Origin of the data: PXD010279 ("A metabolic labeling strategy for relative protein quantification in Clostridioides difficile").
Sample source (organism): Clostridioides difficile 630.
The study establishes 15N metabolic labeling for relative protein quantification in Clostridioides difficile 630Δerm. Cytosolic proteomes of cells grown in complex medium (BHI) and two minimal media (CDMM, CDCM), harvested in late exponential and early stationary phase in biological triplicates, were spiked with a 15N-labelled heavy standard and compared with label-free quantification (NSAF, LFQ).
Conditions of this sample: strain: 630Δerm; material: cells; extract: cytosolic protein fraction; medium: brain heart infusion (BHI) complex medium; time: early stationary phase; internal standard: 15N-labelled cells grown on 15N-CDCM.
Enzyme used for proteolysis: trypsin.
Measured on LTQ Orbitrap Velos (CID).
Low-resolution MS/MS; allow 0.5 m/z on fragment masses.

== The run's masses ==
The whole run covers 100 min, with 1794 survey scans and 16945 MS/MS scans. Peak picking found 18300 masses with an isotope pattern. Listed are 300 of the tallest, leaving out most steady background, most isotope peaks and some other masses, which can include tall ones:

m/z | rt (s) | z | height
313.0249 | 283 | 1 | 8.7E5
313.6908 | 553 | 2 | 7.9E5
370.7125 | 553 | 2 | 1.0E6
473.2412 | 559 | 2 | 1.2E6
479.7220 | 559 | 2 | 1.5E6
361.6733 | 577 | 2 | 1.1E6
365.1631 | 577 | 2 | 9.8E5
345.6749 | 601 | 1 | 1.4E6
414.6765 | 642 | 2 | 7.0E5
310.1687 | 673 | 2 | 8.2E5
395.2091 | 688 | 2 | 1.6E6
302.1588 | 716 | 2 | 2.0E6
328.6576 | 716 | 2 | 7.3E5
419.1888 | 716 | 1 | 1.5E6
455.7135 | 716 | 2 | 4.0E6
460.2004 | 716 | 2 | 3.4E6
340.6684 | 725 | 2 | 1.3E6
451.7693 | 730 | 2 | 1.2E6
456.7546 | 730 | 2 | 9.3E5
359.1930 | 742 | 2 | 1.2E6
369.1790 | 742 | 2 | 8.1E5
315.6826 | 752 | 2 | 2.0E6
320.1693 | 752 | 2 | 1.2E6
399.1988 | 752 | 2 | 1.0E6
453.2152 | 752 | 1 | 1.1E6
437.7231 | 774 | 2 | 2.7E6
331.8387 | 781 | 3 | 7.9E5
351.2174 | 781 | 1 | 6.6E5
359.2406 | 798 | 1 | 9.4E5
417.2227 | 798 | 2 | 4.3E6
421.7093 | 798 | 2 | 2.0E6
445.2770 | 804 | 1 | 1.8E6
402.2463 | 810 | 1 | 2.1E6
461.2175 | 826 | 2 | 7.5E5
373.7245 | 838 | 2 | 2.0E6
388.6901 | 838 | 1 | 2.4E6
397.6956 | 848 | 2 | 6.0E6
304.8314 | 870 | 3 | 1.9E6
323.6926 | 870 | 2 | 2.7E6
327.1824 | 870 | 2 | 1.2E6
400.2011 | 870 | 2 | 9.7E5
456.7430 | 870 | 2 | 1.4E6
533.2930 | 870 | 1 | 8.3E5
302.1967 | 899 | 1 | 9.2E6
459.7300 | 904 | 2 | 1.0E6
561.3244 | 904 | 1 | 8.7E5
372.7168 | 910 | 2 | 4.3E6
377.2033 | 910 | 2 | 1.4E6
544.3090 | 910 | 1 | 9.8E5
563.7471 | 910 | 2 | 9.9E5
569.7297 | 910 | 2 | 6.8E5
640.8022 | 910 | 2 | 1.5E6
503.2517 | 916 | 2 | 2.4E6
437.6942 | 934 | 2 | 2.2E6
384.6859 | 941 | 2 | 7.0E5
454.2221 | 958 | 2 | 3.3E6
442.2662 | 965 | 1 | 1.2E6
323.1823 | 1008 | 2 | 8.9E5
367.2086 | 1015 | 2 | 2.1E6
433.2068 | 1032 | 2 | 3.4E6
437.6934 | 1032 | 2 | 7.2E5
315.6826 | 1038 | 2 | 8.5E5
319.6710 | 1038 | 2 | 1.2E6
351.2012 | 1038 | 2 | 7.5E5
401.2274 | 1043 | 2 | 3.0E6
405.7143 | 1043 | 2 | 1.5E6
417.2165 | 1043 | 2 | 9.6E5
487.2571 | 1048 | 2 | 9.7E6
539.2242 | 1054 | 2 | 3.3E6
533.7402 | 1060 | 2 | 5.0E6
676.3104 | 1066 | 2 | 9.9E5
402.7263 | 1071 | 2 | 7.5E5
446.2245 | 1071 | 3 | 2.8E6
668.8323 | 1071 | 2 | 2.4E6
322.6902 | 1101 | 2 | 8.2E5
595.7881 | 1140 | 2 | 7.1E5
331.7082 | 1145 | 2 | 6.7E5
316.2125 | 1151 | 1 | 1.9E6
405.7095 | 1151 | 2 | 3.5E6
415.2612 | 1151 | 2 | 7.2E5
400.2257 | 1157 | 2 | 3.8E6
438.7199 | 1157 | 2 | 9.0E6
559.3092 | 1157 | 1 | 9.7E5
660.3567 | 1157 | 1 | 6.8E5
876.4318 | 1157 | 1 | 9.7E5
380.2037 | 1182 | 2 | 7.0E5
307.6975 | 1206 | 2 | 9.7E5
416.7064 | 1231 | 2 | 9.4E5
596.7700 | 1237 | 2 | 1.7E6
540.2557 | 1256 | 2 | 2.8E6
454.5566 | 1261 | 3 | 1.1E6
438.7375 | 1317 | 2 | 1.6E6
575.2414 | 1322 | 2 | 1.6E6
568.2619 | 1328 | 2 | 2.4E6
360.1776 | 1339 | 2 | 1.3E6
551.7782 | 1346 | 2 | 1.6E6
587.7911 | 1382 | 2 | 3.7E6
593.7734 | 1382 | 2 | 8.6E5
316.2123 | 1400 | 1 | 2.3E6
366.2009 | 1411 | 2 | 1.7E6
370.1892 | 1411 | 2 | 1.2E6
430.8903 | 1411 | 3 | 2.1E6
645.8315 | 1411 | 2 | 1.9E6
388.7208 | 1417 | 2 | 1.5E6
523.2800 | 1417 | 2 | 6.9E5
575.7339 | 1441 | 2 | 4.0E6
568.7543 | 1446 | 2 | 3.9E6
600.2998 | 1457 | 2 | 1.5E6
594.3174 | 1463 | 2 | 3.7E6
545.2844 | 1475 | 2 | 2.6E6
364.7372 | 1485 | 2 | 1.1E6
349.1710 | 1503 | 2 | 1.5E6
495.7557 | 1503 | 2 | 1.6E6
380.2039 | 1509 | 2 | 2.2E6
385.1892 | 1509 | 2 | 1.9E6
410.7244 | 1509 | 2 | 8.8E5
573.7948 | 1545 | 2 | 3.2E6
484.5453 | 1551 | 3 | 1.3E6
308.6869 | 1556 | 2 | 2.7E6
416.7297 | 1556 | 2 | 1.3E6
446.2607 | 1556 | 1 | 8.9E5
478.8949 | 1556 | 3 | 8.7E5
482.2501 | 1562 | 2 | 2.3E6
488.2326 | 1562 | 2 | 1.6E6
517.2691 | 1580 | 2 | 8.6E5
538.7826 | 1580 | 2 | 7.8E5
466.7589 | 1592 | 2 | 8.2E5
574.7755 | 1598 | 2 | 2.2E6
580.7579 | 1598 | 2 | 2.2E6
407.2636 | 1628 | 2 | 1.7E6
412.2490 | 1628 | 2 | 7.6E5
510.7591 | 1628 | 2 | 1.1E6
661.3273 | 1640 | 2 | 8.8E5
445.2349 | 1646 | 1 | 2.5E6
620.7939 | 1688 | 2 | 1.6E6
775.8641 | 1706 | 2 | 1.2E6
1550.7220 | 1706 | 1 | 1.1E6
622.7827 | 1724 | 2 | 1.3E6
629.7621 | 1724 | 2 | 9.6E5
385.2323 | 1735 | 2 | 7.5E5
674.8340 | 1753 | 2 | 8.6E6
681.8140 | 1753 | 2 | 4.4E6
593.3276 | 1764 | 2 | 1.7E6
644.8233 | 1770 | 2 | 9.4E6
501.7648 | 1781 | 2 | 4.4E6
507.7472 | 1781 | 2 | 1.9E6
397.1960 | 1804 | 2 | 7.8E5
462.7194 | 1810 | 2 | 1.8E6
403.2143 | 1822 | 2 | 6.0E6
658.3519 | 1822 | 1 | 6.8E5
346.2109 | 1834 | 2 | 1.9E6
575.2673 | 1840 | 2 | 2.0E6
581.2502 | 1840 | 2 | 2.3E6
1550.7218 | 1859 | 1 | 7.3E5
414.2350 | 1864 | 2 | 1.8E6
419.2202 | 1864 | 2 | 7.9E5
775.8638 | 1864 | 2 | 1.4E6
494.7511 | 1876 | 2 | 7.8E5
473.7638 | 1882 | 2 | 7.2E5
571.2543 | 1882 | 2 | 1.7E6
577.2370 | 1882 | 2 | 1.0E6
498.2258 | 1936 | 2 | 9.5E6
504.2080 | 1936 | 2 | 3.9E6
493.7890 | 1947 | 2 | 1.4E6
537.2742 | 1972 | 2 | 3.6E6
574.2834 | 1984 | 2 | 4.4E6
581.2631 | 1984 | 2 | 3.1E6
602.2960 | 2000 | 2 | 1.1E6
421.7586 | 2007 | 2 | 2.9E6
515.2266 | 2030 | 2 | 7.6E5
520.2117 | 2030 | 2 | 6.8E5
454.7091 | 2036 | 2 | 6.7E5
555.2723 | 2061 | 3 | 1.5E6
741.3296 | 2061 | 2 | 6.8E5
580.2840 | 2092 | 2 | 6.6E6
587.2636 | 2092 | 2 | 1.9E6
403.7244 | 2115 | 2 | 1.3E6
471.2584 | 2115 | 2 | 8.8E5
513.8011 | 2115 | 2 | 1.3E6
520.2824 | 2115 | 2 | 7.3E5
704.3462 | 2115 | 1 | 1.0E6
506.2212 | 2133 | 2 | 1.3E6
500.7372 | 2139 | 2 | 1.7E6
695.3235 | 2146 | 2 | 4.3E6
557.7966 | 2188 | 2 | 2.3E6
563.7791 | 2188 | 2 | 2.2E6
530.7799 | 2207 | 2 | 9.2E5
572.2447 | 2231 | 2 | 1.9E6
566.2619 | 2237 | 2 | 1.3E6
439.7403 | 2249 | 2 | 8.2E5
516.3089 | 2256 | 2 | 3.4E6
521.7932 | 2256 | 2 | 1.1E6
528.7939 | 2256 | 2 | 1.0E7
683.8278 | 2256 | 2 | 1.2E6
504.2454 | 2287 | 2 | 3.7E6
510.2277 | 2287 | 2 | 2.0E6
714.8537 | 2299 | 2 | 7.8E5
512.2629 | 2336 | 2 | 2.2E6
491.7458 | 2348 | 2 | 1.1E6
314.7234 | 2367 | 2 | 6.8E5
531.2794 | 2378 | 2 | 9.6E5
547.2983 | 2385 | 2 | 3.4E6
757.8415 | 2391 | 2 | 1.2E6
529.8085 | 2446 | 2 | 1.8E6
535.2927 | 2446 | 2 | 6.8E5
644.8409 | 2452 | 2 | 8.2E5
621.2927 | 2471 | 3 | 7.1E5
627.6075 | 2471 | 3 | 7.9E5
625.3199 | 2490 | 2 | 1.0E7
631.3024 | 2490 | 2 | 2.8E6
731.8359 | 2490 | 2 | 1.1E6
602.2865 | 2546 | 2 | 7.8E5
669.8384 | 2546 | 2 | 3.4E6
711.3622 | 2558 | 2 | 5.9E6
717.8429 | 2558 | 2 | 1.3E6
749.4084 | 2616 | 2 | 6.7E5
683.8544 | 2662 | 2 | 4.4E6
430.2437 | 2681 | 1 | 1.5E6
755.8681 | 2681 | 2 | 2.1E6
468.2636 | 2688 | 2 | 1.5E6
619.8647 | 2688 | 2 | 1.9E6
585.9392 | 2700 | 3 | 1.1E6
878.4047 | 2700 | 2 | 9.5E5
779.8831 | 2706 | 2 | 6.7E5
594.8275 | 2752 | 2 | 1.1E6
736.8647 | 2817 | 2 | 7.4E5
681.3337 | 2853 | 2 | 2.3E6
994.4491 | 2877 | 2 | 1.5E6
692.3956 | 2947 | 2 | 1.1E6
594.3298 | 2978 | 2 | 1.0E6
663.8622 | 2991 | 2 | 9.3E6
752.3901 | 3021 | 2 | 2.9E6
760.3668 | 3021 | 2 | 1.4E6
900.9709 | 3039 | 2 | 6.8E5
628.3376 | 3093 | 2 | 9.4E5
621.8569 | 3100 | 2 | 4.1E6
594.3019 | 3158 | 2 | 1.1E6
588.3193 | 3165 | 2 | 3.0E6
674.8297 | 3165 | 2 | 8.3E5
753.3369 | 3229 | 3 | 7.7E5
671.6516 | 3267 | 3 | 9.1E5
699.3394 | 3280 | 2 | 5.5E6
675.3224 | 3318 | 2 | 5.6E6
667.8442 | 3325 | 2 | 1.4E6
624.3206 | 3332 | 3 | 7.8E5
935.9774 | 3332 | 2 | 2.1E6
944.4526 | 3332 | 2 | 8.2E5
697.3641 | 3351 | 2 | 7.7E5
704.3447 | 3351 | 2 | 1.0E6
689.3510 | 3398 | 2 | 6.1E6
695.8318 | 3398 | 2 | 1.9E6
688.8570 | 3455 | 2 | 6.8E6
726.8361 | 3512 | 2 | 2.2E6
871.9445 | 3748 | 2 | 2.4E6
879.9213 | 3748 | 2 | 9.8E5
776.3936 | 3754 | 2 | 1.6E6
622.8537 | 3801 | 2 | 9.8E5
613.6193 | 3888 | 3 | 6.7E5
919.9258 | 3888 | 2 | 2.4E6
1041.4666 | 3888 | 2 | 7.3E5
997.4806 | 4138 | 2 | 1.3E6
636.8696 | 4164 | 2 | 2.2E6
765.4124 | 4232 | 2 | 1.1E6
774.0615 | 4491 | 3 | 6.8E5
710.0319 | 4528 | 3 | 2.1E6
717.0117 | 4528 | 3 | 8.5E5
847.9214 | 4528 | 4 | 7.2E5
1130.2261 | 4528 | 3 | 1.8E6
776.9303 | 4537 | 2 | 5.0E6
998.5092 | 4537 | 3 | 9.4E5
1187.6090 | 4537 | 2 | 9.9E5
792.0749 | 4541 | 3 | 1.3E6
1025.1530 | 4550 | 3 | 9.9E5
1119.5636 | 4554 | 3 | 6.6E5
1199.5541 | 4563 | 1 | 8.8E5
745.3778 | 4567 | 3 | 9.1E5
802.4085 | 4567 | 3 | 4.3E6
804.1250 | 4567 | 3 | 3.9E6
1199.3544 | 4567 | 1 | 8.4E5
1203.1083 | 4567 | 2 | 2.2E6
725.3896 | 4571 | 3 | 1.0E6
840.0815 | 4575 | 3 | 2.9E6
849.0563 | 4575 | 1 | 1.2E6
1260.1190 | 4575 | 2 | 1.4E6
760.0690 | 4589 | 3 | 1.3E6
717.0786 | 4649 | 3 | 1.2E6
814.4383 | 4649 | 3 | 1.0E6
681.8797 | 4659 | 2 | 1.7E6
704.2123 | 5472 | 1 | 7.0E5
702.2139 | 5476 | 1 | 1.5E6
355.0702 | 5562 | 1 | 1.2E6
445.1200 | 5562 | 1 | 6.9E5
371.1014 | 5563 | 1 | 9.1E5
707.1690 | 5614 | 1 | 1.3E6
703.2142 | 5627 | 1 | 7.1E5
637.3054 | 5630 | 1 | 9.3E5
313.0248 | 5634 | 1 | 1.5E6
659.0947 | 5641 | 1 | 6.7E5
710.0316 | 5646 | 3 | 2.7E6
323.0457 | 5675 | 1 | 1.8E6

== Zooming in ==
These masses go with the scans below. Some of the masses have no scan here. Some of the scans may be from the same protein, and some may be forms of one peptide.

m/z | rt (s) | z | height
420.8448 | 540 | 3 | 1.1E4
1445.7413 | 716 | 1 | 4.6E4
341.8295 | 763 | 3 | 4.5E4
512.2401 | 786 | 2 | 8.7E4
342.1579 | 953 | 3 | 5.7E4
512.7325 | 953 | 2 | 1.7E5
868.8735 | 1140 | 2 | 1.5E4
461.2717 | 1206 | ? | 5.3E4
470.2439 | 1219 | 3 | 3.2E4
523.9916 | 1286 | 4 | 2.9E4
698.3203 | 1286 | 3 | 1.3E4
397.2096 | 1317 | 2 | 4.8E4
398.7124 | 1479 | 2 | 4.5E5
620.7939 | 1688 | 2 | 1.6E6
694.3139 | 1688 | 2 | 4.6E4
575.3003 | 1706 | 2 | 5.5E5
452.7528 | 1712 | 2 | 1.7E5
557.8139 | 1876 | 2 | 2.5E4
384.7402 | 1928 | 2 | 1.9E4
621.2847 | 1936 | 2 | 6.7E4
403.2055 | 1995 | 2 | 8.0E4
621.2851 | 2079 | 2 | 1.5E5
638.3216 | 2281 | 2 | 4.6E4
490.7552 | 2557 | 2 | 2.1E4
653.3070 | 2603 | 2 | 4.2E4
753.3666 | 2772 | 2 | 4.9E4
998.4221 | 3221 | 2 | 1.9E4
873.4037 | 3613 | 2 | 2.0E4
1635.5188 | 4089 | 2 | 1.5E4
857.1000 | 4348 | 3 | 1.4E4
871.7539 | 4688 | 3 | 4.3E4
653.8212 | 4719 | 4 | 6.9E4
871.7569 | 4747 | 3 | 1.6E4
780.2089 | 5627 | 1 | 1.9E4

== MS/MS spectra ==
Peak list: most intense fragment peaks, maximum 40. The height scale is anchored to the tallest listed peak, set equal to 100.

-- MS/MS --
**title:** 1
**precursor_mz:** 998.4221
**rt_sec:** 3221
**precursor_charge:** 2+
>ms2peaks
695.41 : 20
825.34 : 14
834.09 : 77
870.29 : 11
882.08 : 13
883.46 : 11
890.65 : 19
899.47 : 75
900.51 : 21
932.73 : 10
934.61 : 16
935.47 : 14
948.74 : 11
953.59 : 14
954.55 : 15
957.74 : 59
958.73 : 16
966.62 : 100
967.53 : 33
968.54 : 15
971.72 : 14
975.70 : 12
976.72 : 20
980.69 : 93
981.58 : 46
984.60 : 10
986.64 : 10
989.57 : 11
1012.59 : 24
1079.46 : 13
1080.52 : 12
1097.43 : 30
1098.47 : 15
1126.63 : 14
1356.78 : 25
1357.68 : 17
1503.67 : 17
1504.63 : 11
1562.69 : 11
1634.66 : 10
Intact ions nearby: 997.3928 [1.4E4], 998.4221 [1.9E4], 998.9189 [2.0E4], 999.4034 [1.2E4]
Candidates, best first:
  DTIYM[Oxidation]DDNLGM[Oxidation]NFASEK - 0.99
Annotation: 695.41 y6, 834.09 y14^2, 870.29 b7, 890.65 y15^2, 899.47 y8, 900.51 y8 13C, 989.57 precursor-H2O^2, 1012.59 y9, 1079.46 b9-H2O, 1097.43 b9, 1098.47 b9 13C, 1126.63 y10, 1356.78 y12, 1357.68 y12 13C, 1503.67 y13, 1504.63 y13 13C, 1562.69 b13

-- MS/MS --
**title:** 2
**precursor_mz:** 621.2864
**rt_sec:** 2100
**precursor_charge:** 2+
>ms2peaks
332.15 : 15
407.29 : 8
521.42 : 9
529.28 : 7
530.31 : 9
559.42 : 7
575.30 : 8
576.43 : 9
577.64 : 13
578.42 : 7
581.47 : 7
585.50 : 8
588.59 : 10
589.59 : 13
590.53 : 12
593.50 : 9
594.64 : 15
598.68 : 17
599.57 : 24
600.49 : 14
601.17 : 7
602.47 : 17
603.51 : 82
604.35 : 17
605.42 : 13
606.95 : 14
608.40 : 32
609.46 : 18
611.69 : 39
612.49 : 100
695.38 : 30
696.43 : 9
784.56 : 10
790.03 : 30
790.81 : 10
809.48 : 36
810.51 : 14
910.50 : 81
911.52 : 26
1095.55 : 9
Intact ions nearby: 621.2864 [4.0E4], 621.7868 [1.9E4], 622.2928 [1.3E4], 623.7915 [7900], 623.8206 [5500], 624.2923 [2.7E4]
Candidates, best first:
  SN[Deamidated]ETNSSNFIK - 0.95
Annotation: 332.15 b3, 407.29 y3, 521.42 y4, 529.28 b5-H2O, 608.40 y5, 612.49 precursor-H2O^2, 695.38 y6, 696.43 y6 13C, 809.48 y7, 810.51 y7 13C, 910.50 y8, 911.52 y8 13C, 1095.55 b10

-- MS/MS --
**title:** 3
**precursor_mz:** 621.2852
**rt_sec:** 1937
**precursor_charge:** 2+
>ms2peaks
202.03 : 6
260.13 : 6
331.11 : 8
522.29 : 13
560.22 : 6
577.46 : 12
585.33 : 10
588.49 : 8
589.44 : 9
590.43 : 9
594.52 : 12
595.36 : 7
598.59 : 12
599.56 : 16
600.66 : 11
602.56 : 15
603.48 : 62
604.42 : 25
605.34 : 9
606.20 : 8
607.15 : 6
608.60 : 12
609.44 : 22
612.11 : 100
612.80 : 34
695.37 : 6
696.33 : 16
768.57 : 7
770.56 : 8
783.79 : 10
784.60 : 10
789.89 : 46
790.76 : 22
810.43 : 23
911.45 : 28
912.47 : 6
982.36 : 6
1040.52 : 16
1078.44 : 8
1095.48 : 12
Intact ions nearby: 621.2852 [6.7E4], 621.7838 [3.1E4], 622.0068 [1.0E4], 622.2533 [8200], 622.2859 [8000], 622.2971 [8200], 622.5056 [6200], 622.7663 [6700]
Candidates, best first:
  SNETNSSN[Deamidated]FIK - 0.90
  SNETN[Deamidated]SSNFIK - 0.05
Annotation (top candidate): 202.03 b2, 260.13 y2, 331.11 b3, 522.29 y4, 609.44 y5, 612.11 precursor-H2O^2, 696.33 y6, 810.43 y7, 911.45 y8, 912.47 y8 13C, 982.36 b9, 1040.52 y9, 1078.44 b10-NH3, 1095.48 b10

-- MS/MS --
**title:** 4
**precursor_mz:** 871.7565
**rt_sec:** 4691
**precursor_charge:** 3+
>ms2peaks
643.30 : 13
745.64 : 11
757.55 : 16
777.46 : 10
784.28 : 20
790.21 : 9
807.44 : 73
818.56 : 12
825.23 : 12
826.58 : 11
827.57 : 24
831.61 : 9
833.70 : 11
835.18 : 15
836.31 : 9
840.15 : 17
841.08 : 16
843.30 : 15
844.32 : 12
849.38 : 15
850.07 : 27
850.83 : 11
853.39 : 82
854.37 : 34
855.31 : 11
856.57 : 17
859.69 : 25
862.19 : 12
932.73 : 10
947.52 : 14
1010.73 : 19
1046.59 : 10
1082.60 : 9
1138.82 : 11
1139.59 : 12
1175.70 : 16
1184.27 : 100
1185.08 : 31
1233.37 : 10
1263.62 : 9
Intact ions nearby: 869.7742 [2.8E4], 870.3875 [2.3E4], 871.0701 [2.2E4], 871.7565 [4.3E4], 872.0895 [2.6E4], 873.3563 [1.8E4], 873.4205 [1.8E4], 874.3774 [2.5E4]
Candidates, best first:
  FDDTNPLKEDVEYVESIKEDVK via the M+1 peak - 0.45
  FDDTN[Deamidated]PLKEDVEYVESIKEDVK - 0.45
Annotation (top candidate): 818.56 y7, 833.70 b14^2, 932.73 b16-H2O^2, 947.52 y8, 1010.73 y17^2, 1046.59 y9, 1175.70 y20^2 or b10, 1184.27 b20^2, 1233.37 y21^2

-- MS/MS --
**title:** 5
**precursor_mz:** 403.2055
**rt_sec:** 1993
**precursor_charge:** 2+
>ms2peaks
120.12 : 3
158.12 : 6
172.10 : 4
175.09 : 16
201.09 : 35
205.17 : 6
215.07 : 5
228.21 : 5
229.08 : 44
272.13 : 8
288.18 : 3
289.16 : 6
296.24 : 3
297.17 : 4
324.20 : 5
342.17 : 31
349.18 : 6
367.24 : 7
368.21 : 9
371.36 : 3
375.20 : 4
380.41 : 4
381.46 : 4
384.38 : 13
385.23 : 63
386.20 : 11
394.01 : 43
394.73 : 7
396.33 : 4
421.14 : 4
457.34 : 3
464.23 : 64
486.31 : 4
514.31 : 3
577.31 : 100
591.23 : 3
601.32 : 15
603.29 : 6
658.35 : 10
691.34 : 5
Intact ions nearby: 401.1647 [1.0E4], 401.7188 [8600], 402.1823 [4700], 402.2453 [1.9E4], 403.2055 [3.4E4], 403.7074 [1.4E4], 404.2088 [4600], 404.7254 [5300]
Candidates, best first:
  DLIDSSR - 0.98
Annotation: 158.12 y1-NH3, 175.09 y1, 201.09 a2, 229.08 b2, 289.16 y5^2, 324.20 b3-H2O, 342.17 b3, 349.18 y3, 394.01 precursor-H2O^2, 457.34 b4, 464.23 y4, 577.31 y5, 603.29 a6

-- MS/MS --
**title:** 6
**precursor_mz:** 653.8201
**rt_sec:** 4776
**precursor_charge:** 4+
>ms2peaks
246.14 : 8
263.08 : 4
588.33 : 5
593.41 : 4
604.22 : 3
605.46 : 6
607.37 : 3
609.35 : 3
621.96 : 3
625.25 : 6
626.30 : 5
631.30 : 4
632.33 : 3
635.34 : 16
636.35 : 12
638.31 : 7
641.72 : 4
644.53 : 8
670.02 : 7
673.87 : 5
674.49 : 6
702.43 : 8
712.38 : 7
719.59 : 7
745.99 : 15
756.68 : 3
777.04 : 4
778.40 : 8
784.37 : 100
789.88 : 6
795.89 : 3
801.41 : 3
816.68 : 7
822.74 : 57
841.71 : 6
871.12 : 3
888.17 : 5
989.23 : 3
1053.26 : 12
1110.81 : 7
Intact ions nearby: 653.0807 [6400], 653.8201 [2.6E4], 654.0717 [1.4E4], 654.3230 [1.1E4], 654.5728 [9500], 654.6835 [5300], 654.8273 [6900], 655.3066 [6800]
Candidates, best first:
  FDDTNPLKEDVEYVESIKEDVK - 0.99
Annotation: 246.14 y2, 263.08 b2, 588.33 b10^2, 593.41 b5, 605.46 y10^2, 670.02 y11^2, 719.59 y12^2, 745.99 y19^3, 777.04 y13^2, 778.40 y20-H2O^3 or y20-NH3^3, 801.41 y7-NH3, 822.74 y21^3 or b21^3, 1053.26 b18-H2O^2

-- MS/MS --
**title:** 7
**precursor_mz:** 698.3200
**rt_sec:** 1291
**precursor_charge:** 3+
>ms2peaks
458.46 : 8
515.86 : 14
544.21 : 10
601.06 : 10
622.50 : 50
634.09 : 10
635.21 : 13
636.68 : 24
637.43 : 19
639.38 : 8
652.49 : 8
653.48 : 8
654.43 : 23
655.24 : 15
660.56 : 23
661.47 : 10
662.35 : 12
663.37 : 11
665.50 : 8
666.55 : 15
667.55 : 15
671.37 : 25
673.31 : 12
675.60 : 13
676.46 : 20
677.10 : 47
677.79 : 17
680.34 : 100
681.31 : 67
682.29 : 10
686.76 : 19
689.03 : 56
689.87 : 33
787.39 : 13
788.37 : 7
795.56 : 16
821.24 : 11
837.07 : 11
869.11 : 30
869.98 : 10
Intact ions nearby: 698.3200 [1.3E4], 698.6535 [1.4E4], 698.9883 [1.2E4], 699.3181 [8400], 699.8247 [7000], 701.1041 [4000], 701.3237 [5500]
Candidates, best first:
  IDKM[Oxidation]SDDIEDKNENSPAR - 0.90
Annotation: 515.86 y9^2, 544.21 y5, 622.50 y16^3, 673.31 y6, 787.39 y7, 788.37 y7 13C, 795.56 y14^2, 821.24 b7, 869.11 y15^2

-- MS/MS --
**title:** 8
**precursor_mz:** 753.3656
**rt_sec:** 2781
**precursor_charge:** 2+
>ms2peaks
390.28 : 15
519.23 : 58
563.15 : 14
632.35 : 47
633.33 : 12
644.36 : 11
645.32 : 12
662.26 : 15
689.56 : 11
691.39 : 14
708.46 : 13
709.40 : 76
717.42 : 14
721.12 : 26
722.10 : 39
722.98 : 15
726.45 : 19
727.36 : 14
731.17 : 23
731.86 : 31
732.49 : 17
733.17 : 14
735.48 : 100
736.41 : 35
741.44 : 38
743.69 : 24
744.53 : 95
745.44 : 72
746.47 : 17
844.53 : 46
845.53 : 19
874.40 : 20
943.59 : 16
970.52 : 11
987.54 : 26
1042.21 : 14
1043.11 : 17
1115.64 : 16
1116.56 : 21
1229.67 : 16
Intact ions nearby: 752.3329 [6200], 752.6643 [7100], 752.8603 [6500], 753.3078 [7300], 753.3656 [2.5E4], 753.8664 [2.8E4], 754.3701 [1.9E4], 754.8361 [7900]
Candidates, best first:
  M[Oxidation]ENGDVVLLENTR - 0.99
Annotation: 390.28 y3, 519.23 y4, 563.15 b5, 632.35 y5, 633.33 y5 13C, 644.36 b6-H2O, 645.32 b6-NH3, 662.26 b6, 744.53 precursor-H2O^2, 745.44 y6, 746.47 y6 13C, 844.53 y7, 845.53 y7 13C, 874.40 b8, 943.59 y8, 970.52 b9-NH3, 987.54 b9, 1115.64 y10, 1116.56 b10, 1229.67 y11

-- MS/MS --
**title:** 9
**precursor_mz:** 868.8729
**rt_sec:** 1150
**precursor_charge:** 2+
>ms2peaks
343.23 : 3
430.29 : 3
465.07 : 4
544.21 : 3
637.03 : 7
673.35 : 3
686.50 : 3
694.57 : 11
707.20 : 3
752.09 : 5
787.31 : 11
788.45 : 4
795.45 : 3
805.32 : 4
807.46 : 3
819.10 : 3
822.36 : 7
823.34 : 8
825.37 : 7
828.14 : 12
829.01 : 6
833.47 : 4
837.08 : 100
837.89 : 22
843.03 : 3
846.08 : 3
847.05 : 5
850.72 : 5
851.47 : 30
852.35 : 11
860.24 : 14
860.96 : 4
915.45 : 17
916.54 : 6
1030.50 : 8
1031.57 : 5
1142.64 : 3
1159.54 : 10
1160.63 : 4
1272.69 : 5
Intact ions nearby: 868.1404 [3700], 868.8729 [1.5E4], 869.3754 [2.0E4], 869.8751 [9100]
Relative to scan 7, the neutral mass is about 356.21 Da lighter. The peaks in common include that scan's y5, y6, y7 and y14^2. Moved by the same mass: that scan's b7 to 465.07 (b4 here).
Candidates, best first:
  M[Oxidation]SDDIEDKNENSPAR - 0.99
Annotation: 343.23 y3, 430.29 y4, 465.07 b4, 544.21 y5, 637.03 y11^2, 673.35 y6, 694.57 y12^2, 707.20 b6, 752.09 y13^2, 787.31 y7, 788.45 y7 13C, 795.45 y14^2, 822.36 b7, 915.45 y8, 916.54 y8 13C, 1030.50 y9, 1031.57 y9 13C, 1159.54 y10, 1160.63 y10 13C, 1272.69 y11

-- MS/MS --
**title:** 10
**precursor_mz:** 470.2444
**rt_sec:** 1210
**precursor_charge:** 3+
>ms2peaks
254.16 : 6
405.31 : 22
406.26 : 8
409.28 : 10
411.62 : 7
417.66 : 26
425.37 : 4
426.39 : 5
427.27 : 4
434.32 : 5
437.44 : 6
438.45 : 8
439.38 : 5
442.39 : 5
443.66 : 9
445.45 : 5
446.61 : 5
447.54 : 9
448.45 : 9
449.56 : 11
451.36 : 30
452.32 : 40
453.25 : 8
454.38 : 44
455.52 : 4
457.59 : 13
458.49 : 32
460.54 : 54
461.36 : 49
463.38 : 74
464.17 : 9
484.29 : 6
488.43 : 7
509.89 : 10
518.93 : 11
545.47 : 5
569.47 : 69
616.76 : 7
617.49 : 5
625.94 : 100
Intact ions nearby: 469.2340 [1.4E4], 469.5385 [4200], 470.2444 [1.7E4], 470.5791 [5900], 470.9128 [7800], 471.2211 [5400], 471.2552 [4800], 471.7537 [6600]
Candidates, best first:
  GTLTEPGKESPHR - 0.99
Annotation: 254.16 b3-H2O, 409.28 y3, 417.66 y11^3, 451.36 y12^3, 454.38 y8^2, 457.59 b9^2, 484.29 b5-H2O, 509.89 y9-H2O^2, 518.93 y9^2, 569.47 y10^2, 625.94 y11^2

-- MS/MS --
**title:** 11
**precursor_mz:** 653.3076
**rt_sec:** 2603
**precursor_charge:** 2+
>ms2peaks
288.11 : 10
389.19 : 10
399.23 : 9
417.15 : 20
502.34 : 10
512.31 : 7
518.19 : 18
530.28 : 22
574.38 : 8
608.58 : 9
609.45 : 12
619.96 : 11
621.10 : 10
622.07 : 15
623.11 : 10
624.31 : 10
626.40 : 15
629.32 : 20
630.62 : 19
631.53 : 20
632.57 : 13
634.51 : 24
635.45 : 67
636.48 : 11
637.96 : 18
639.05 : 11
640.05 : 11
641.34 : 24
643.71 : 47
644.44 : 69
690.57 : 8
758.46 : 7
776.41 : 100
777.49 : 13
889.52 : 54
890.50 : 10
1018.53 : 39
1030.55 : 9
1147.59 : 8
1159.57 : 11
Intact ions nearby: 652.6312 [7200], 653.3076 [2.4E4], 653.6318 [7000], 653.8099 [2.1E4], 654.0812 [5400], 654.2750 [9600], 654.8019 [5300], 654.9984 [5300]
Candidates, best first:
  TGEEIEEEIEK - 0.99
Annotation: 288.11 b3, 389.19 y3 or a4, 399.23 b4-H2O, 417.15 b4, 512.31 b5-H2O, 518.19 y4, 530.28 b5, 574.38 y9^2, 629.32 y5-H2O, 641.34 b6-H2O, 644.44 precursor-H2O^2, 758.46 y6-H2O, 776.41 y6, 777.49 y6 13C, 889.52 y7, 890.50 y7 13C, 1018.53 y8, 1030.55 b9, 1147.59 y9, 1159.57 b10

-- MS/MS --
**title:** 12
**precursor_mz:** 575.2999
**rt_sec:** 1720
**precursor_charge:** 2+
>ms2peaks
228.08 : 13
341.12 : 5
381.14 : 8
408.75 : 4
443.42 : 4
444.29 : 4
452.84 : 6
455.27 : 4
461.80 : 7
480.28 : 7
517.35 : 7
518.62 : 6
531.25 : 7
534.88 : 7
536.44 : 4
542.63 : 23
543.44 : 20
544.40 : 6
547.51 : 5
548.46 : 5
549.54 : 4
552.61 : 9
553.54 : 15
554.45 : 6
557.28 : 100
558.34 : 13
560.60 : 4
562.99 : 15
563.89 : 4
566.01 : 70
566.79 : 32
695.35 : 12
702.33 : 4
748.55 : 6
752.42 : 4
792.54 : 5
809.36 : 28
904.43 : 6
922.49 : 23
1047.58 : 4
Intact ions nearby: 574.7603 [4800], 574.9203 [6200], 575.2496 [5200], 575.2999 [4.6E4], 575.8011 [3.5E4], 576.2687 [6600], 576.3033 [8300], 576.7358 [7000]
Candidates, best first:
  LNINNTVM[Oxidation]SK - 0.99
Annotation: 228.08 b2, 341.12 b3, 381.14 y3, 455.27 b4, 461.80 y8^2, 480.28 y4, 566.01 precursor-H2O^2, 695.35 y6, 752.42 b7-NH3, 809.36 y7, 904.43 y8-H2O, 922.49 y8

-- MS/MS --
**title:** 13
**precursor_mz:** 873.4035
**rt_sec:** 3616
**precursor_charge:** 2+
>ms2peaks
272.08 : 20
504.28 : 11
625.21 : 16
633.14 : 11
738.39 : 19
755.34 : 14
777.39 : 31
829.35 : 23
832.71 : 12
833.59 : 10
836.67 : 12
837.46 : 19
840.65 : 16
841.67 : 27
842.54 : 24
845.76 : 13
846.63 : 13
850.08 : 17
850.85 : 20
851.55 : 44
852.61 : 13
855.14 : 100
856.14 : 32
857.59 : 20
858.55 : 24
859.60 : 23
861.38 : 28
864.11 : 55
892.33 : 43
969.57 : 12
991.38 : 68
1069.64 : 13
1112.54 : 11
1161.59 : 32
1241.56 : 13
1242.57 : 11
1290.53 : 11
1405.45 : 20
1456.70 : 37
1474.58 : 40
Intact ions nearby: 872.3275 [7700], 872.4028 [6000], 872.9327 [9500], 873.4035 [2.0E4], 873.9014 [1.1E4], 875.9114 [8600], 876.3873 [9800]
Candidates, best first:
  QLVDEGIVDGW[Dioxidation]DDPR - 0.85
  something unlisted - 0.15
Annotation: 272.08 y2, 625.21 b6-NH3, 738.39 b7-NH3, 755.34 b7, 777.39 y6, 837.46 b8-NH3, 864.11 precursor-H2O^2, 892.33 y7, 969.57 b9, 991.38 y8, 1161.59 y10, 1290.53 y11, 1405.45 y12, 1456.70 b13-H2O, 1474.58 b13

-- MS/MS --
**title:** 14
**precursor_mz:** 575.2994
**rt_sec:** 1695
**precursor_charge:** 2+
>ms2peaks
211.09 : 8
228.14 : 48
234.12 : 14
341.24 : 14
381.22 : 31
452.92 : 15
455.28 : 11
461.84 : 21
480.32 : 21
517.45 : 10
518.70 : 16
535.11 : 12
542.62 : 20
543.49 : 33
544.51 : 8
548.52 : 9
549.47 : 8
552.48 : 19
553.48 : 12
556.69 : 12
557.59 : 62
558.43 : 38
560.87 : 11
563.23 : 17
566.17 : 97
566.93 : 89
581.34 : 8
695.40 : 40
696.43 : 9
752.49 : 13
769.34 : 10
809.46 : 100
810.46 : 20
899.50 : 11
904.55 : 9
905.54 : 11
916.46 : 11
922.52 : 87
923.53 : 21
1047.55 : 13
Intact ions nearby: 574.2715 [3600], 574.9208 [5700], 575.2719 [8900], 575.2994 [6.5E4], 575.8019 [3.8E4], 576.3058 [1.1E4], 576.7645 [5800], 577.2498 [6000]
The same precursor as scan 12 and at about the same time. The peaks in common include that scan's b3, b4, y3, y4, y6, y7, y8 and y8^2.
Candidates, best first:
  LNINNTVM[Oxidation]SK - 0.99
Annotation: 211.09 b2-NH3, 228.14 b2, 234.12 y2, 341.24 b3, 381.22 y3, 452.92 y8-H2O^2, 455.28 b4, 461.84 y8^2, 480.32 y4, 518.70 y9^2, 566.17 precursor-H2O^2, 581.34 y5, 695.40 y6, 696.43 y6 13C, 752.49 b7-NH3, 769.34 b7, 809.46 y7, 810.46 y7 13C, 899.50 b8-NH3, 904.55 y8-H2O, 916.46 b8, 922.52 y8, 923.53 y8 13C

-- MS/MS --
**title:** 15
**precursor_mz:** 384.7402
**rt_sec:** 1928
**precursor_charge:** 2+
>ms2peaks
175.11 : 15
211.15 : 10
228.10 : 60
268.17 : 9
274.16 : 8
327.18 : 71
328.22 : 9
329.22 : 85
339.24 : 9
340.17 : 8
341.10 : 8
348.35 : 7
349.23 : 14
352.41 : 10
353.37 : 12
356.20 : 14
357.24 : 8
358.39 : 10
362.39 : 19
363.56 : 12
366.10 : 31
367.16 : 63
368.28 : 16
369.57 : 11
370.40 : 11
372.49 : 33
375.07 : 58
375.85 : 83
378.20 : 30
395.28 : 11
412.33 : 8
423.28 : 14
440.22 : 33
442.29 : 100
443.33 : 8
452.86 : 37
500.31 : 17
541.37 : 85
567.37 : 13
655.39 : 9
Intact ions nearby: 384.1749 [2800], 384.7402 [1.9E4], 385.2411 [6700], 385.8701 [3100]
Candidates, best first:
  LNVIGPR - 0.99
Annotation: 175.11 y1, 211.15 b2-NH3, 228.10 b2, 327.18 b3, 329.22 y3, 375.85 precursor-H2O^2, 423.28 b4-NH3, 440.22 b4, 442.29 y4, 443.33 y4 13C, 541.37 y5, 655.39 y6

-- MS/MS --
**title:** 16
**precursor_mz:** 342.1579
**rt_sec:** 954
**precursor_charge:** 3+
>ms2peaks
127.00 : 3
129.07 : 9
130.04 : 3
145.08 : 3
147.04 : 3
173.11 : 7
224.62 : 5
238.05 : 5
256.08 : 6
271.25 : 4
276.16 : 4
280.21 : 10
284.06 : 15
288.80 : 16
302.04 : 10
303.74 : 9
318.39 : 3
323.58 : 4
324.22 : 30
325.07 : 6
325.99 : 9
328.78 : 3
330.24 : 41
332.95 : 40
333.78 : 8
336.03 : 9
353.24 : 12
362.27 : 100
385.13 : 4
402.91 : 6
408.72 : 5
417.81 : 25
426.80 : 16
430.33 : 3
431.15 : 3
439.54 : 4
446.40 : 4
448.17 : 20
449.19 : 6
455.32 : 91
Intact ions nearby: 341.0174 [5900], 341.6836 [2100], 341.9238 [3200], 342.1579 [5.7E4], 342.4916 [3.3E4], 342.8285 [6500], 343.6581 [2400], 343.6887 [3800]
Candidates, best first:
  N[Deamidated]GEFKDGEK - 0.99
Annotation: 129.07 y1-H2O, 145.08 a2, 147.04 y1, 173.11 b2, 224.62 y4^2, 276.16 y2, 284.06 b3-H2O, 288.80 y5^2, 302.04 b3, 353.24 y6-H2O^2, 362.27 y6^2, 417.81 y7-H2O^2, 426.80 y7^2, 448.17 y4, 455.32 y8^2

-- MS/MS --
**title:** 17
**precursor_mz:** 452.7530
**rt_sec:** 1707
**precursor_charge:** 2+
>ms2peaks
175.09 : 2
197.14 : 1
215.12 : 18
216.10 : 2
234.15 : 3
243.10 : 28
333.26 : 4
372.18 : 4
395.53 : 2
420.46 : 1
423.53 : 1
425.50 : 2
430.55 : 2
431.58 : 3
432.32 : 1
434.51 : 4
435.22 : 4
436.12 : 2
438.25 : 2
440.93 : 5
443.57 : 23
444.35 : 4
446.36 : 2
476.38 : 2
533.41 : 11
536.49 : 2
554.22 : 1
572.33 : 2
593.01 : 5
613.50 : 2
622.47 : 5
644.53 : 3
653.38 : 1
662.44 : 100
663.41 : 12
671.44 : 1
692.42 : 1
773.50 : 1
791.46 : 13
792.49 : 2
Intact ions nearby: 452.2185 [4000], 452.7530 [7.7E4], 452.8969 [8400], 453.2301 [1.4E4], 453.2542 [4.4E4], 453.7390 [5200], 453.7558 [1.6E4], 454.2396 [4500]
Candidates, best first:
  LEESIVSK - 0.99
Annotation: 215.12 a2, 234.15 y2, 243.10 b2, 333.26 y3, 372.18 b3, 443.57 precursor-H2O^2, 446.36 y4, 533.41 y5, 644.53 y6-H2O, 662.44 y6, 663.41 y6 13C, 671.44 b6, 791.46 y7, 792.49 y7 13C

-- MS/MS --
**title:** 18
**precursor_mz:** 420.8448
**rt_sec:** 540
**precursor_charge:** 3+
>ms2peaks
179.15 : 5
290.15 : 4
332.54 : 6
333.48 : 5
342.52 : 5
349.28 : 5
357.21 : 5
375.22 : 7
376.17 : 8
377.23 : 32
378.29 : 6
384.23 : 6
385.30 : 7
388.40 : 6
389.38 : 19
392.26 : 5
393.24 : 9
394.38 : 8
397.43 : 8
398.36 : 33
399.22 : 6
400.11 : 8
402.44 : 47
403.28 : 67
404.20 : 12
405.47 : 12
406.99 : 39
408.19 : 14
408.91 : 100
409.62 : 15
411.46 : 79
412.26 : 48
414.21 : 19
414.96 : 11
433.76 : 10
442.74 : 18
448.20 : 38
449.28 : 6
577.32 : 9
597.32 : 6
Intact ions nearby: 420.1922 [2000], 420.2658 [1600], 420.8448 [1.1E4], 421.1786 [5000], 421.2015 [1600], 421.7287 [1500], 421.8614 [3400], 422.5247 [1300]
Candidates, best first:
  NNHSGSSEASDR - 0.99
Annotation: 290.15 y2, 376.17 y7^2, 377.23 y3, 378.29 y3 13C, 398.36 b8-H2O^2, 406.99 b8^2, 414.96 precursor-H2O^3, 433.76 b9-H2O^2, 442.74 b9^2, 448.20 y4 or y9^2, 577.32 y5, 597.32 b6

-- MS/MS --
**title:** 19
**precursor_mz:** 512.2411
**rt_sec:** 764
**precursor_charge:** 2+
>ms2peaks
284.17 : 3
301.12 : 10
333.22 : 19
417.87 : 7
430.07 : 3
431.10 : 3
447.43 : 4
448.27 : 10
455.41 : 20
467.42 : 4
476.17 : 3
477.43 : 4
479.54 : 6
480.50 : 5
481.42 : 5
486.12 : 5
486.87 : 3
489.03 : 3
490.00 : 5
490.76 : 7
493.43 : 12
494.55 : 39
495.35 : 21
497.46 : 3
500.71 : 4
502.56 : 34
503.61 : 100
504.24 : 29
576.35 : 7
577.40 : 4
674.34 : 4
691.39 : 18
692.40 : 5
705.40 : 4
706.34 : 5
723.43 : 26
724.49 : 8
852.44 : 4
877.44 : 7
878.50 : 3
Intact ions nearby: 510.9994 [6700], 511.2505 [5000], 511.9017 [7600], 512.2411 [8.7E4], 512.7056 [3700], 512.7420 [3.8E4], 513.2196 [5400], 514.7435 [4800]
Candidates, best first:
  NGEFKDGEK - 0.99
Annotation: 284.17 b3-NH3, 301.12 b3, 333.22 y3, 448.27 y4 or b4, 455.41 y8^2, 503.61 precursor-H2O^2, 674.34 b6-NH3, 691.39 b6, 692.40 b6 13C, 705.40 y6-H2O, 706.34 y6-NH3, 723.43 y6, 724.49 y6 13C, 852.44 y7, 877.44 b8, 878.50 b8 13C

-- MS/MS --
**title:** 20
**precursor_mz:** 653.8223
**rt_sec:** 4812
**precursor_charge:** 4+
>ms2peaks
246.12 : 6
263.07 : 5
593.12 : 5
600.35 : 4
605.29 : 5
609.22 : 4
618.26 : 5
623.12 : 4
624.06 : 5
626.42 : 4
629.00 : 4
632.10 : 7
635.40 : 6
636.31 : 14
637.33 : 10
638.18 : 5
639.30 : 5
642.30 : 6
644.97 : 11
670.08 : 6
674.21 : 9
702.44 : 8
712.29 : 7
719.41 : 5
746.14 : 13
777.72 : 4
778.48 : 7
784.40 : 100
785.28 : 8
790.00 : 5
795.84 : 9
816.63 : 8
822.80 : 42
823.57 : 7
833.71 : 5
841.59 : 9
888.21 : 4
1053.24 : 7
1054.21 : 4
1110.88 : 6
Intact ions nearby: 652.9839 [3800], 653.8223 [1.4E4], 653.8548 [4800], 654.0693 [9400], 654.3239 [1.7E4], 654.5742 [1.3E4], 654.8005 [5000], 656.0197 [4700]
The same precursor as scan 6. Recurring here: scan 6's b2, b5, y10^2, y11^2, y12^2 and y19^3.
Candidates, best first:
  FDDTNPLKEDVEYVESIKEDVK - 0.99
Annotation: 263.07 b2, 593.12 b5, 600.35 y5-H2O, 605.29 y10^2, 618.26 y5, 670.08 y11^2, 674.21 y17^3, 702.44 b12^2, 719.41 y12^2, 746.14 y19^3, 822.80 b21^3 or y21^3, 841.59 y14^2

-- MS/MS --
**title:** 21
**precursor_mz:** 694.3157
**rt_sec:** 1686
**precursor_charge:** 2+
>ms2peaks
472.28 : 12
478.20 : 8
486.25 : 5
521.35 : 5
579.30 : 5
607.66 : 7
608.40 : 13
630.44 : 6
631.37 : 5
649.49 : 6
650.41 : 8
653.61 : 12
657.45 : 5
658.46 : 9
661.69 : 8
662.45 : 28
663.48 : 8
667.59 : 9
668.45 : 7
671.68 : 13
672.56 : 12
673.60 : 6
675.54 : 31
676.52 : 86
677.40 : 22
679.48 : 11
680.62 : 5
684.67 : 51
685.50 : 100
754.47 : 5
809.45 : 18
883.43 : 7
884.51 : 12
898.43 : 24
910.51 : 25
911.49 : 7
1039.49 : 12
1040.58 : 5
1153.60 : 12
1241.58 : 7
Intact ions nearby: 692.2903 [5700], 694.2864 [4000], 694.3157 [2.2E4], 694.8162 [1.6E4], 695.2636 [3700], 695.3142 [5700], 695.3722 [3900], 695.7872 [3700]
Compared with scan 2, the neutral mass is about 146.06 Da heavier. Recurring here: that scan's y4, y5, y7 and y8. Shifted by that mass: that scan's b3 to 478.20 (b4 here), b10 to 1241.58 (b11 here).
Candidates, best first:
  M[Oxidation]SNETNSSNFIK - 0.90
Annotation: 478.20 b4, 521.35 y4, 579.30 b5, 608.40 y5, 685.50 precursor-H2O^2, 809.45 y7, 910.51 y8, 911.49 y8 13C, 1039.49 y9, 1040.58 y9 13C, 1153.60 y10, 1241.58 b11

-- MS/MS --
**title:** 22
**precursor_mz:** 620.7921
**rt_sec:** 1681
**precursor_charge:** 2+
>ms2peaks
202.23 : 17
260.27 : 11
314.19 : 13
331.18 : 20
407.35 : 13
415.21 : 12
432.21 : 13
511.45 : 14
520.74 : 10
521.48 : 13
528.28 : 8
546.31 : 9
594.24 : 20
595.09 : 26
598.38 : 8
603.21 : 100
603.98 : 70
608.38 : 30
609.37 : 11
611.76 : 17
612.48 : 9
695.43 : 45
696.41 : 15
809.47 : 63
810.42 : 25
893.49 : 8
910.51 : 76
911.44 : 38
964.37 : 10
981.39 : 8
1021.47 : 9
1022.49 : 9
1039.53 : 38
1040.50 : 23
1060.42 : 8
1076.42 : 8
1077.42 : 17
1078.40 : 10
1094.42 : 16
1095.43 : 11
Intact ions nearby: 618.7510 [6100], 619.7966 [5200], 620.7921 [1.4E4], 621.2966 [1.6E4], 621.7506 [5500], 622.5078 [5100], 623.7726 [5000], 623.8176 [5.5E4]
Against scan 3, this peptide measures about 0.99 Da lighter. The peaks in common include scan 3's b2, b3 and y2.
Candidates, best first:
  SNETNSSNFIK - 0.99
Annotation: 202.23 b2, 260.27 y2, 314.19 b3-NH3, 331.18 b3, 407.35 y3, 415.21 b4-NH3, 432.21 b4, 511.45 y9-H2O^2, 521.48 y4, 528.28 b5-H2O, 546.31 b5, 608.38 y5, 609.37 y5 13C, 611.76 precursor-H2O^2, 695.43 y6, 696.41 y6 13C, 809.47 y7, 810.42 y7 13C, 893.49 y8-NH3, 910.51 y8, 911.44 y8 13C, 964.37 b9-NH3, 981.39 b9, 1021.47 y9-H2O, 1039.53 y9, 1040.50 y9 13C, 1076.42 b10-H2O, 1077.42 b10-NH3, 1078.40 b10-NH3 13C, 1094.42 b10, 1095.43 b10 13C

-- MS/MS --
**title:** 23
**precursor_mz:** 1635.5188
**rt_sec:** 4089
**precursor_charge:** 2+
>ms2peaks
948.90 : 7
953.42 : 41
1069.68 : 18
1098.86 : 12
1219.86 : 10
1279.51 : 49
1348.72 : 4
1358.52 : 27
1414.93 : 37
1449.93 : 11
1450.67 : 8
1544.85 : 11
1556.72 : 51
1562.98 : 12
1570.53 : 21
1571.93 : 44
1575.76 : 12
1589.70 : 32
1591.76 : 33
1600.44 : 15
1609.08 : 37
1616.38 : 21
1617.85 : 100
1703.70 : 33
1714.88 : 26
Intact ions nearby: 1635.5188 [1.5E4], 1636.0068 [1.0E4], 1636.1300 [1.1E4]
Candidates, best first: unidentified

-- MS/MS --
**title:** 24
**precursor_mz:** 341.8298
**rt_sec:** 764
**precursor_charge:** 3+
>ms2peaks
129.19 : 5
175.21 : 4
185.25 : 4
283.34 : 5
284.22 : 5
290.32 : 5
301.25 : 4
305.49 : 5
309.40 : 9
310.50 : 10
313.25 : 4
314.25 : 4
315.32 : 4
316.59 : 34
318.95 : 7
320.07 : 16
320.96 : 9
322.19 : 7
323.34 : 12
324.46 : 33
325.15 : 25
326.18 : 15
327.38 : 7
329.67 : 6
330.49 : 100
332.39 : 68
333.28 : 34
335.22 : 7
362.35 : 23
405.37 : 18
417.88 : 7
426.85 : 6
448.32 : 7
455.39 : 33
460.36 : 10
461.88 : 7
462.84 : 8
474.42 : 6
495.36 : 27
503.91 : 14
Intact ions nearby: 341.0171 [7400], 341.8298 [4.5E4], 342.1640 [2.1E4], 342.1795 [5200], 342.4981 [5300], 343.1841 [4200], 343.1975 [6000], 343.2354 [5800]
Relative to scan 16, the neutral mass is about 0.98 Da lighter. The peaks in common include that scan's y6^2, y7^2 and y8^2.
Candidates, best first:
  NGEFKDGEK - 0.99
Annotation: 129.19 y1-H2O, 284.22 b3-NH3, 301.25 b3, 362.35 y6^2, 426.85 y7^2, 455.39 y8^2

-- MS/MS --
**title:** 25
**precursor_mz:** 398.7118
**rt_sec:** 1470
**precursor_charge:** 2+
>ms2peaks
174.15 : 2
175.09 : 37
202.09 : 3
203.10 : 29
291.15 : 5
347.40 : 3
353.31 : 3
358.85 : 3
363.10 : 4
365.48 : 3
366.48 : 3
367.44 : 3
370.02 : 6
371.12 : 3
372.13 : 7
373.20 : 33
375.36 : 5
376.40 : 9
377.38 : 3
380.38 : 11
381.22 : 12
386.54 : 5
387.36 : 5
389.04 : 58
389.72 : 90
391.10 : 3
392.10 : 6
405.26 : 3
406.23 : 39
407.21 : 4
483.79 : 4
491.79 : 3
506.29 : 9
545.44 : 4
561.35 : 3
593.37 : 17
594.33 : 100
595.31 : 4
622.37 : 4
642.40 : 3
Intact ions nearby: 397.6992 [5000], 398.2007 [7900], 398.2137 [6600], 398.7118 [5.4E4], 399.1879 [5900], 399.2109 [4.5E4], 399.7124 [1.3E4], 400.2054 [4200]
Candidates, best first: none found

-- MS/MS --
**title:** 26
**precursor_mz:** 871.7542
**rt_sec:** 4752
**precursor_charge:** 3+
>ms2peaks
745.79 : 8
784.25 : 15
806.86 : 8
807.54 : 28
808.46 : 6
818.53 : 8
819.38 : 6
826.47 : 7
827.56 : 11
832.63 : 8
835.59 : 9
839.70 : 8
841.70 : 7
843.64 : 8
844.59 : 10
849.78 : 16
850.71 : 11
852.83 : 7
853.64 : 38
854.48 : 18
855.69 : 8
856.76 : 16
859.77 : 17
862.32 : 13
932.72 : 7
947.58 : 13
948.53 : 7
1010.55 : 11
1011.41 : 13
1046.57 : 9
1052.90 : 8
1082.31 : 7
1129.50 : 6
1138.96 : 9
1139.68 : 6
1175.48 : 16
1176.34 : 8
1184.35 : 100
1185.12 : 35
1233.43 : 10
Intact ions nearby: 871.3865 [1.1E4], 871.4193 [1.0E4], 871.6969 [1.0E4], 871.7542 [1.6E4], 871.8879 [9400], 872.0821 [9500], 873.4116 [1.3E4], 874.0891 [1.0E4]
Candidates, best first:
  FDDTN[Deamidated]PLKEDVEYVESIKEDVK - 0.55
  something unlisted - 0.45
Annotation: 818.53 y7, 841.70 y14^2, 947.58 y8, 948.53 y8 13C, 1010.55 y17^2, 1046.57 y9, 1184.35 b20^2

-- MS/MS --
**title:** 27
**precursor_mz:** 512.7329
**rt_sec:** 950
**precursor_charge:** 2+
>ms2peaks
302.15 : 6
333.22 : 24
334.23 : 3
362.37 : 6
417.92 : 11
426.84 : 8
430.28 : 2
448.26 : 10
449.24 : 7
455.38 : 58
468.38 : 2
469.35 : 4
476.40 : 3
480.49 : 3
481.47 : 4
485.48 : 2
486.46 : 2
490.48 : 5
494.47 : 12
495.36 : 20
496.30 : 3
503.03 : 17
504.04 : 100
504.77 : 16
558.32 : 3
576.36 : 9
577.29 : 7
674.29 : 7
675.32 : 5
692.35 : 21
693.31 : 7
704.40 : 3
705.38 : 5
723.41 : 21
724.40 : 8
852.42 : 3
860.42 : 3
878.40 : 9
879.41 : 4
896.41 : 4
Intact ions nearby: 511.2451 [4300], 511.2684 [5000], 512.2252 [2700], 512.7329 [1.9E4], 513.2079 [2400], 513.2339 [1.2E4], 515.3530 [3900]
The same neutral mass as scan 16, at another charge and at about the same time. Shared peaks include scan 16's b3, y4, y6^2, y7^2 and y8^2.
Candidates, best first:
  N[Deamidated]GEFKDGEK - 0.99
Annotation: 302.15 b3, 333.22 y3, 362.37 y6^2, 417.92 y7-H2O^2, 426.84 y7^2, 430.28 y4-H2O, 448.26 y4, 449.24 b4, 455.38 y8^2, 504.04 precursor-H2O^2, 558.32 y5-H2O, 576.36 y5, 577.29 b5, 674.29 b6-H2O, 692.35 b6, 693.31 b6 13C, 705.38 y6-H2O, 723.41 y6, 724.40 y6 13C, 852.42 y7, 860.42 b8-H2O, 878.40 b8, 879.41 b8 13C

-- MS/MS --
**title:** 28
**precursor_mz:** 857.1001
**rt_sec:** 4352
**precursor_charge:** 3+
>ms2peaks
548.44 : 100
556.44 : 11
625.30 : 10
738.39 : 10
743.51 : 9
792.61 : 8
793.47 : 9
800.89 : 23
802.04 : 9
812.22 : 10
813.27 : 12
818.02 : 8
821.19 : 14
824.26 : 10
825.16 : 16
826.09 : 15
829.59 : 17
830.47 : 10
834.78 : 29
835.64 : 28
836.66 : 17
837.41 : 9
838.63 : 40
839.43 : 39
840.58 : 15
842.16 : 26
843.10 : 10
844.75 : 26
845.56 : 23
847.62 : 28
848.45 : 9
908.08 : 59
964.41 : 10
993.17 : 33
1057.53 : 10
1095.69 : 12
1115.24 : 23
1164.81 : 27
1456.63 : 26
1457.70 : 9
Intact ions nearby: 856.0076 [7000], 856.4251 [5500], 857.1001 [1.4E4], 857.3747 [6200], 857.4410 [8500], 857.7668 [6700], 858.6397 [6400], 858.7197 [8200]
Candidates, best first:
  QLVDEGIVDGW[Dioxidation]DDPRVPTISGIR - 0.35
  something unlisted - 0.65
Annotation: 548.44 y10^2, 625.30 b6-NH3, 743.51 y7, 800.89 y14^2, 837.41 b8-NH3, 908.08 y16^2, 964.41 y17^2, 993.17 y18^2, 1057.53 y19^2, 1095.69 y10, 1115.24 y20^2, 1164.81 y21^2, 1456.63 b13-H2O, 1457.70 b13-H2O 13C

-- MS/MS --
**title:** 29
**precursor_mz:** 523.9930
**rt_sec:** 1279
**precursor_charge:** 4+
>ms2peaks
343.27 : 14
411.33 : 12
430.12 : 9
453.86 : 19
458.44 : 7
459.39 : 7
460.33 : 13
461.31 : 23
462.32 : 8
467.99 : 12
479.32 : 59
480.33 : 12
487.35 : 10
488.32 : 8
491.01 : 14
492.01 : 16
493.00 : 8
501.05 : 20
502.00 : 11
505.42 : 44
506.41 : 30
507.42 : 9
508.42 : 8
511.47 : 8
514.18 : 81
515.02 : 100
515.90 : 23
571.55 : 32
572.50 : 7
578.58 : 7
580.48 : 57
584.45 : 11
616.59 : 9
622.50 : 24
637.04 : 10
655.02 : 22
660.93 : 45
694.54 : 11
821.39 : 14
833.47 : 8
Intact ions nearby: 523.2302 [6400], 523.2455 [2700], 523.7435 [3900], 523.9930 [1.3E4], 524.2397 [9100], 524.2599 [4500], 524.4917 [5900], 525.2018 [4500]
Compared with scan 9, the neutral mass is about 356.21 Da heavier. Shared peaks include that scan's y3, y4, y11^2 and y12^2. Moved by the same mass: scan 9's b4 to 821.39 (b7 here).
Candidates, best first:
  IDKM[Oxidation]SDDIEDKNENSPAR - 0.99
Annotation: 343.27 y3, 411.33 b7^2, 430.12 y4, 458.44 y8^2, 467.99 b8^2, 580.48 y10^2, 584.45 b15^3, 622.50 y16^3, 637.04 y11^2, 660.93 y17^3, 694.54 y12^2, 821.39 b7

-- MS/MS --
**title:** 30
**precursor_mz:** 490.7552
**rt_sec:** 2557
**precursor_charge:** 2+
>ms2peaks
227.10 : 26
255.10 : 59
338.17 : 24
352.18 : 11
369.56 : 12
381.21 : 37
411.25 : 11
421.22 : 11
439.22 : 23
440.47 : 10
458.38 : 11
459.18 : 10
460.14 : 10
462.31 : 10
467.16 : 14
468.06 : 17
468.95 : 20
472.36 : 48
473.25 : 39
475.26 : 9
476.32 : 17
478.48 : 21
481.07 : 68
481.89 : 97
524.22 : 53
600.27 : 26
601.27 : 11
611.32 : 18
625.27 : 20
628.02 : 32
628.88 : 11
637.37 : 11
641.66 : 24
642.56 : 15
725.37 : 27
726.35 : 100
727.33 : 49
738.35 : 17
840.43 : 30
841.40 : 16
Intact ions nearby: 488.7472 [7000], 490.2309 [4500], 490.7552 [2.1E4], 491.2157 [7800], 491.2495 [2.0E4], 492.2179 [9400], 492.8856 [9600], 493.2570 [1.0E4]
Candidates, best first:
  EITLGEYR - 0.95
Annotation: 338.17 y2, 439.22 b4-H2O, 467.16 y3, 481.89 precursor-H2O^2, 524.22 y4, 625.27 b6-H2O, 637.37 y5, 738.35 y6

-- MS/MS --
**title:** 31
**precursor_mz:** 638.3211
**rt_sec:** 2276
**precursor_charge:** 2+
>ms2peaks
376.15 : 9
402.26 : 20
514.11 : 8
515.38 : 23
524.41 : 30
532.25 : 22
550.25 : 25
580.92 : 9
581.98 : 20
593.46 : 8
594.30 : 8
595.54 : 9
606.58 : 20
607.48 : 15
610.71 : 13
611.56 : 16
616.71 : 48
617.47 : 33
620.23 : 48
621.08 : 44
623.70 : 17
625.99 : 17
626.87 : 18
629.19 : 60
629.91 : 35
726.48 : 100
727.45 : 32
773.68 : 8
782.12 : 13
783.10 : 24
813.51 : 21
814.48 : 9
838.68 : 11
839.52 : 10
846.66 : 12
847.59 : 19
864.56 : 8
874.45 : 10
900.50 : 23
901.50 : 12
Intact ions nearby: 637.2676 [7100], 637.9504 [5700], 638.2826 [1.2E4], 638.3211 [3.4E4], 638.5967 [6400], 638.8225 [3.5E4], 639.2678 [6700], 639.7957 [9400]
Candidates, best first:
  IDM[Oxidation]SSPNINLR - 0.99
Annotation: 376.15 b3, 402.26 y3, 515.38 y4, 524.41 y9^2, 532.25 b5-H2O, 550.25 b5, 581.98 y10^2, 629.19 precursor-H2O^2, 726.48 y6, 727.45 y6 13C, 813.51 y7, 814.48 y7 13C, 874.45 b8, 900.50 y8, 901.50 y8 13C

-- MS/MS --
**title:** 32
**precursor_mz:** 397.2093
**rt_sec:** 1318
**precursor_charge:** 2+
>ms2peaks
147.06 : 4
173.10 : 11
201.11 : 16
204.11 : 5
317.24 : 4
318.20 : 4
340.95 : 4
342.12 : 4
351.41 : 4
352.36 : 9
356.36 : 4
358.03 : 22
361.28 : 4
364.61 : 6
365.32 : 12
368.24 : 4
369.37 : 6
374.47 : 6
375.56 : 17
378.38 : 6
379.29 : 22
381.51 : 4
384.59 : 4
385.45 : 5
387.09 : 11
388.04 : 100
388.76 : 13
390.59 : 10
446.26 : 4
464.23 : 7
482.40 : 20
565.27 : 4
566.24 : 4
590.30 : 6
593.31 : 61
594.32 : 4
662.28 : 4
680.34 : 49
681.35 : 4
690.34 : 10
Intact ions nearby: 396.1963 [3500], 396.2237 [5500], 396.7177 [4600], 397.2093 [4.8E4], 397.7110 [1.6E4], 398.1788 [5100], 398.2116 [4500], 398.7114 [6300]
Candidates, best first:
  LSEM[Oxidation]LGK - 0.99
Annotation: 147.06 y1, 173.10 a2, 201.11 b2, 204.11 y2, 317.24 y3, 388.04 precursor-H2O^2, 446.26 y4-H2O, 464.23 y4, 590.30 b5, 593.31 y5, 594.32 y5 13C, 662.28 y6-H2O, 680.34 y6, 681.35 y6 13C

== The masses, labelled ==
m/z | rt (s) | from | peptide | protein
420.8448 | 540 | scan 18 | NNHSGSSEASDR | Penicillin-binding protein 1A (Q189X7)
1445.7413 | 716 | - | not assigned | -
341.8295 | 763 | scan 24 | NGEFKDGEK | glnS
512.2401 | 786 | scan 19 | NGEFKDGEK | glnS
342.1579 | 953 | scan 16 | N[Deamidated]GEFKDGEK | glnS
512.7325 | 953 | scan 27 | N[Deamidated]GEFKDGEK | glnS
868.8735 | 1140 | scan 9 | M[Oxidation]SDDIEDKNENSPAR | selB
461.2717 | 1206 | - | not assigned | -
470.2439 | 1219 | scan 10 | GTLTEPGKESPHR | glnS
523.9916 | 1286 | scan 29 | IDKM[Oxidation]SDDIEDKNENSPAR | selB
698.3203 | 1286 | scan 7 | IDKM[Oxidation]SDDIEDKNENSPAR | selB
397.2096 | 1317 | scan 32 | LSEM[Oxidation]LGK | pgk
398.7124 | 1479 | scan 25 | not assigned | -
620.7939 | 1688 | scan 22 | SNETNSSNFIK | glnS
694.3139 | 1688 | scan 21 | M[Oxidation]SNETNSSNFIK | glnS
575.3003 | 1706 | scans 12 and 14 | LNINNTVM[Oxidation]SK | glnS
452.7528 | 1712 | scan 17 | LEESIVSK | selB
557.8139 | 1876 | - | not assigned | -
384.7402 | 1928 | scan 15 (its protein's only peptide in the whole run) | LNVIGPR | rnj (rests on one peptide)
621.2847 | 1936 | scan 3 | SNETNSSN[Deamidated]FIK (site uncertain) | glnS
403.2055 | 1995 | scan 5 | DLIDSSR | selB
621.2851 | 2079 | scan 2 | SN[Deamidated]ETNSSNFIK | glnS
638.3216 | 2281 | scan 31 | IDM[Oxidation]SSPNINLR | glnS
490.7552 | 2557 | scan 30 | EITLGEYR | selB
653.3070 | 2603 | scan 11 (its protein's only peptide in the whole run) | TGEEIEEEIEK | metK (rests on one peptide)
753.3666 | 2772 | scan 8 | M[Oxidation]ENGDVVLLENTR | pgk
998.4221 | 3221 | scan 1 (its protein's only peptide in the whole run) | DTIYM[Oxidation]DDNLGM[Oxidation]NFASEK | Uncharacterized protein (Q189D4) (rests on one peptide)
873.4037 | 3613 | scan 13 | QLVDEGIVDGW[Dioxidation]DDPR | glnS
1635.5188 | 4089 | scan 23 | not assigned | -
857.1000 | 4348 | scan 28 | QLVDEGIVDGW[Dioxidation]DDPRVPTISGIR (only a guess) | glnS, if the peptide is right
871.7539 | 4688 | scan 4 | FDDTNPLKEDVEYVESIKEDVK via the M+1 peak (uncertain) | glnS
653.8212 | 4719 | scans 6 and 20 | FDDTNPLKEDVEYVESIKEDVK | glnS
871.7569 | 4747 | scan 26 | FDDTN[Deamidated]PLKEDVEYVESIKEDVK (uncertain) | glnS, if the peptide is right
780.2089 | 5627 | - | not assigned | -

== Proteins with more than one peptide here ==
- Scans 2, 3, 4, 6, 10, 12, 13, 14, 16, 19, 20, 21, 22, 24, 27 and 31: 8 peptides of Glutamine--tRNA ligase (glnS, Q188C8). These scans cover residues 1-12, 65-86, 133-145, 161-169, 175-185, 260-269 and 274-288 of its 554 residues. Scans 26 and 28 may belong here too.
- Scans 5, 7, 9, 17, 29 and 30: 5 peptides of Selenocysteine-specific elongation factor (selB, Q182I0). These scans cover residues 164-181, 325-332 and 587-601 of its 627 residues.
- Scans 8 and 32: 2 peptides of Phosphoglycerate kinase (pgk, Q181T8). These scans cover residues 83-89 and 111-123 of its 400 residues.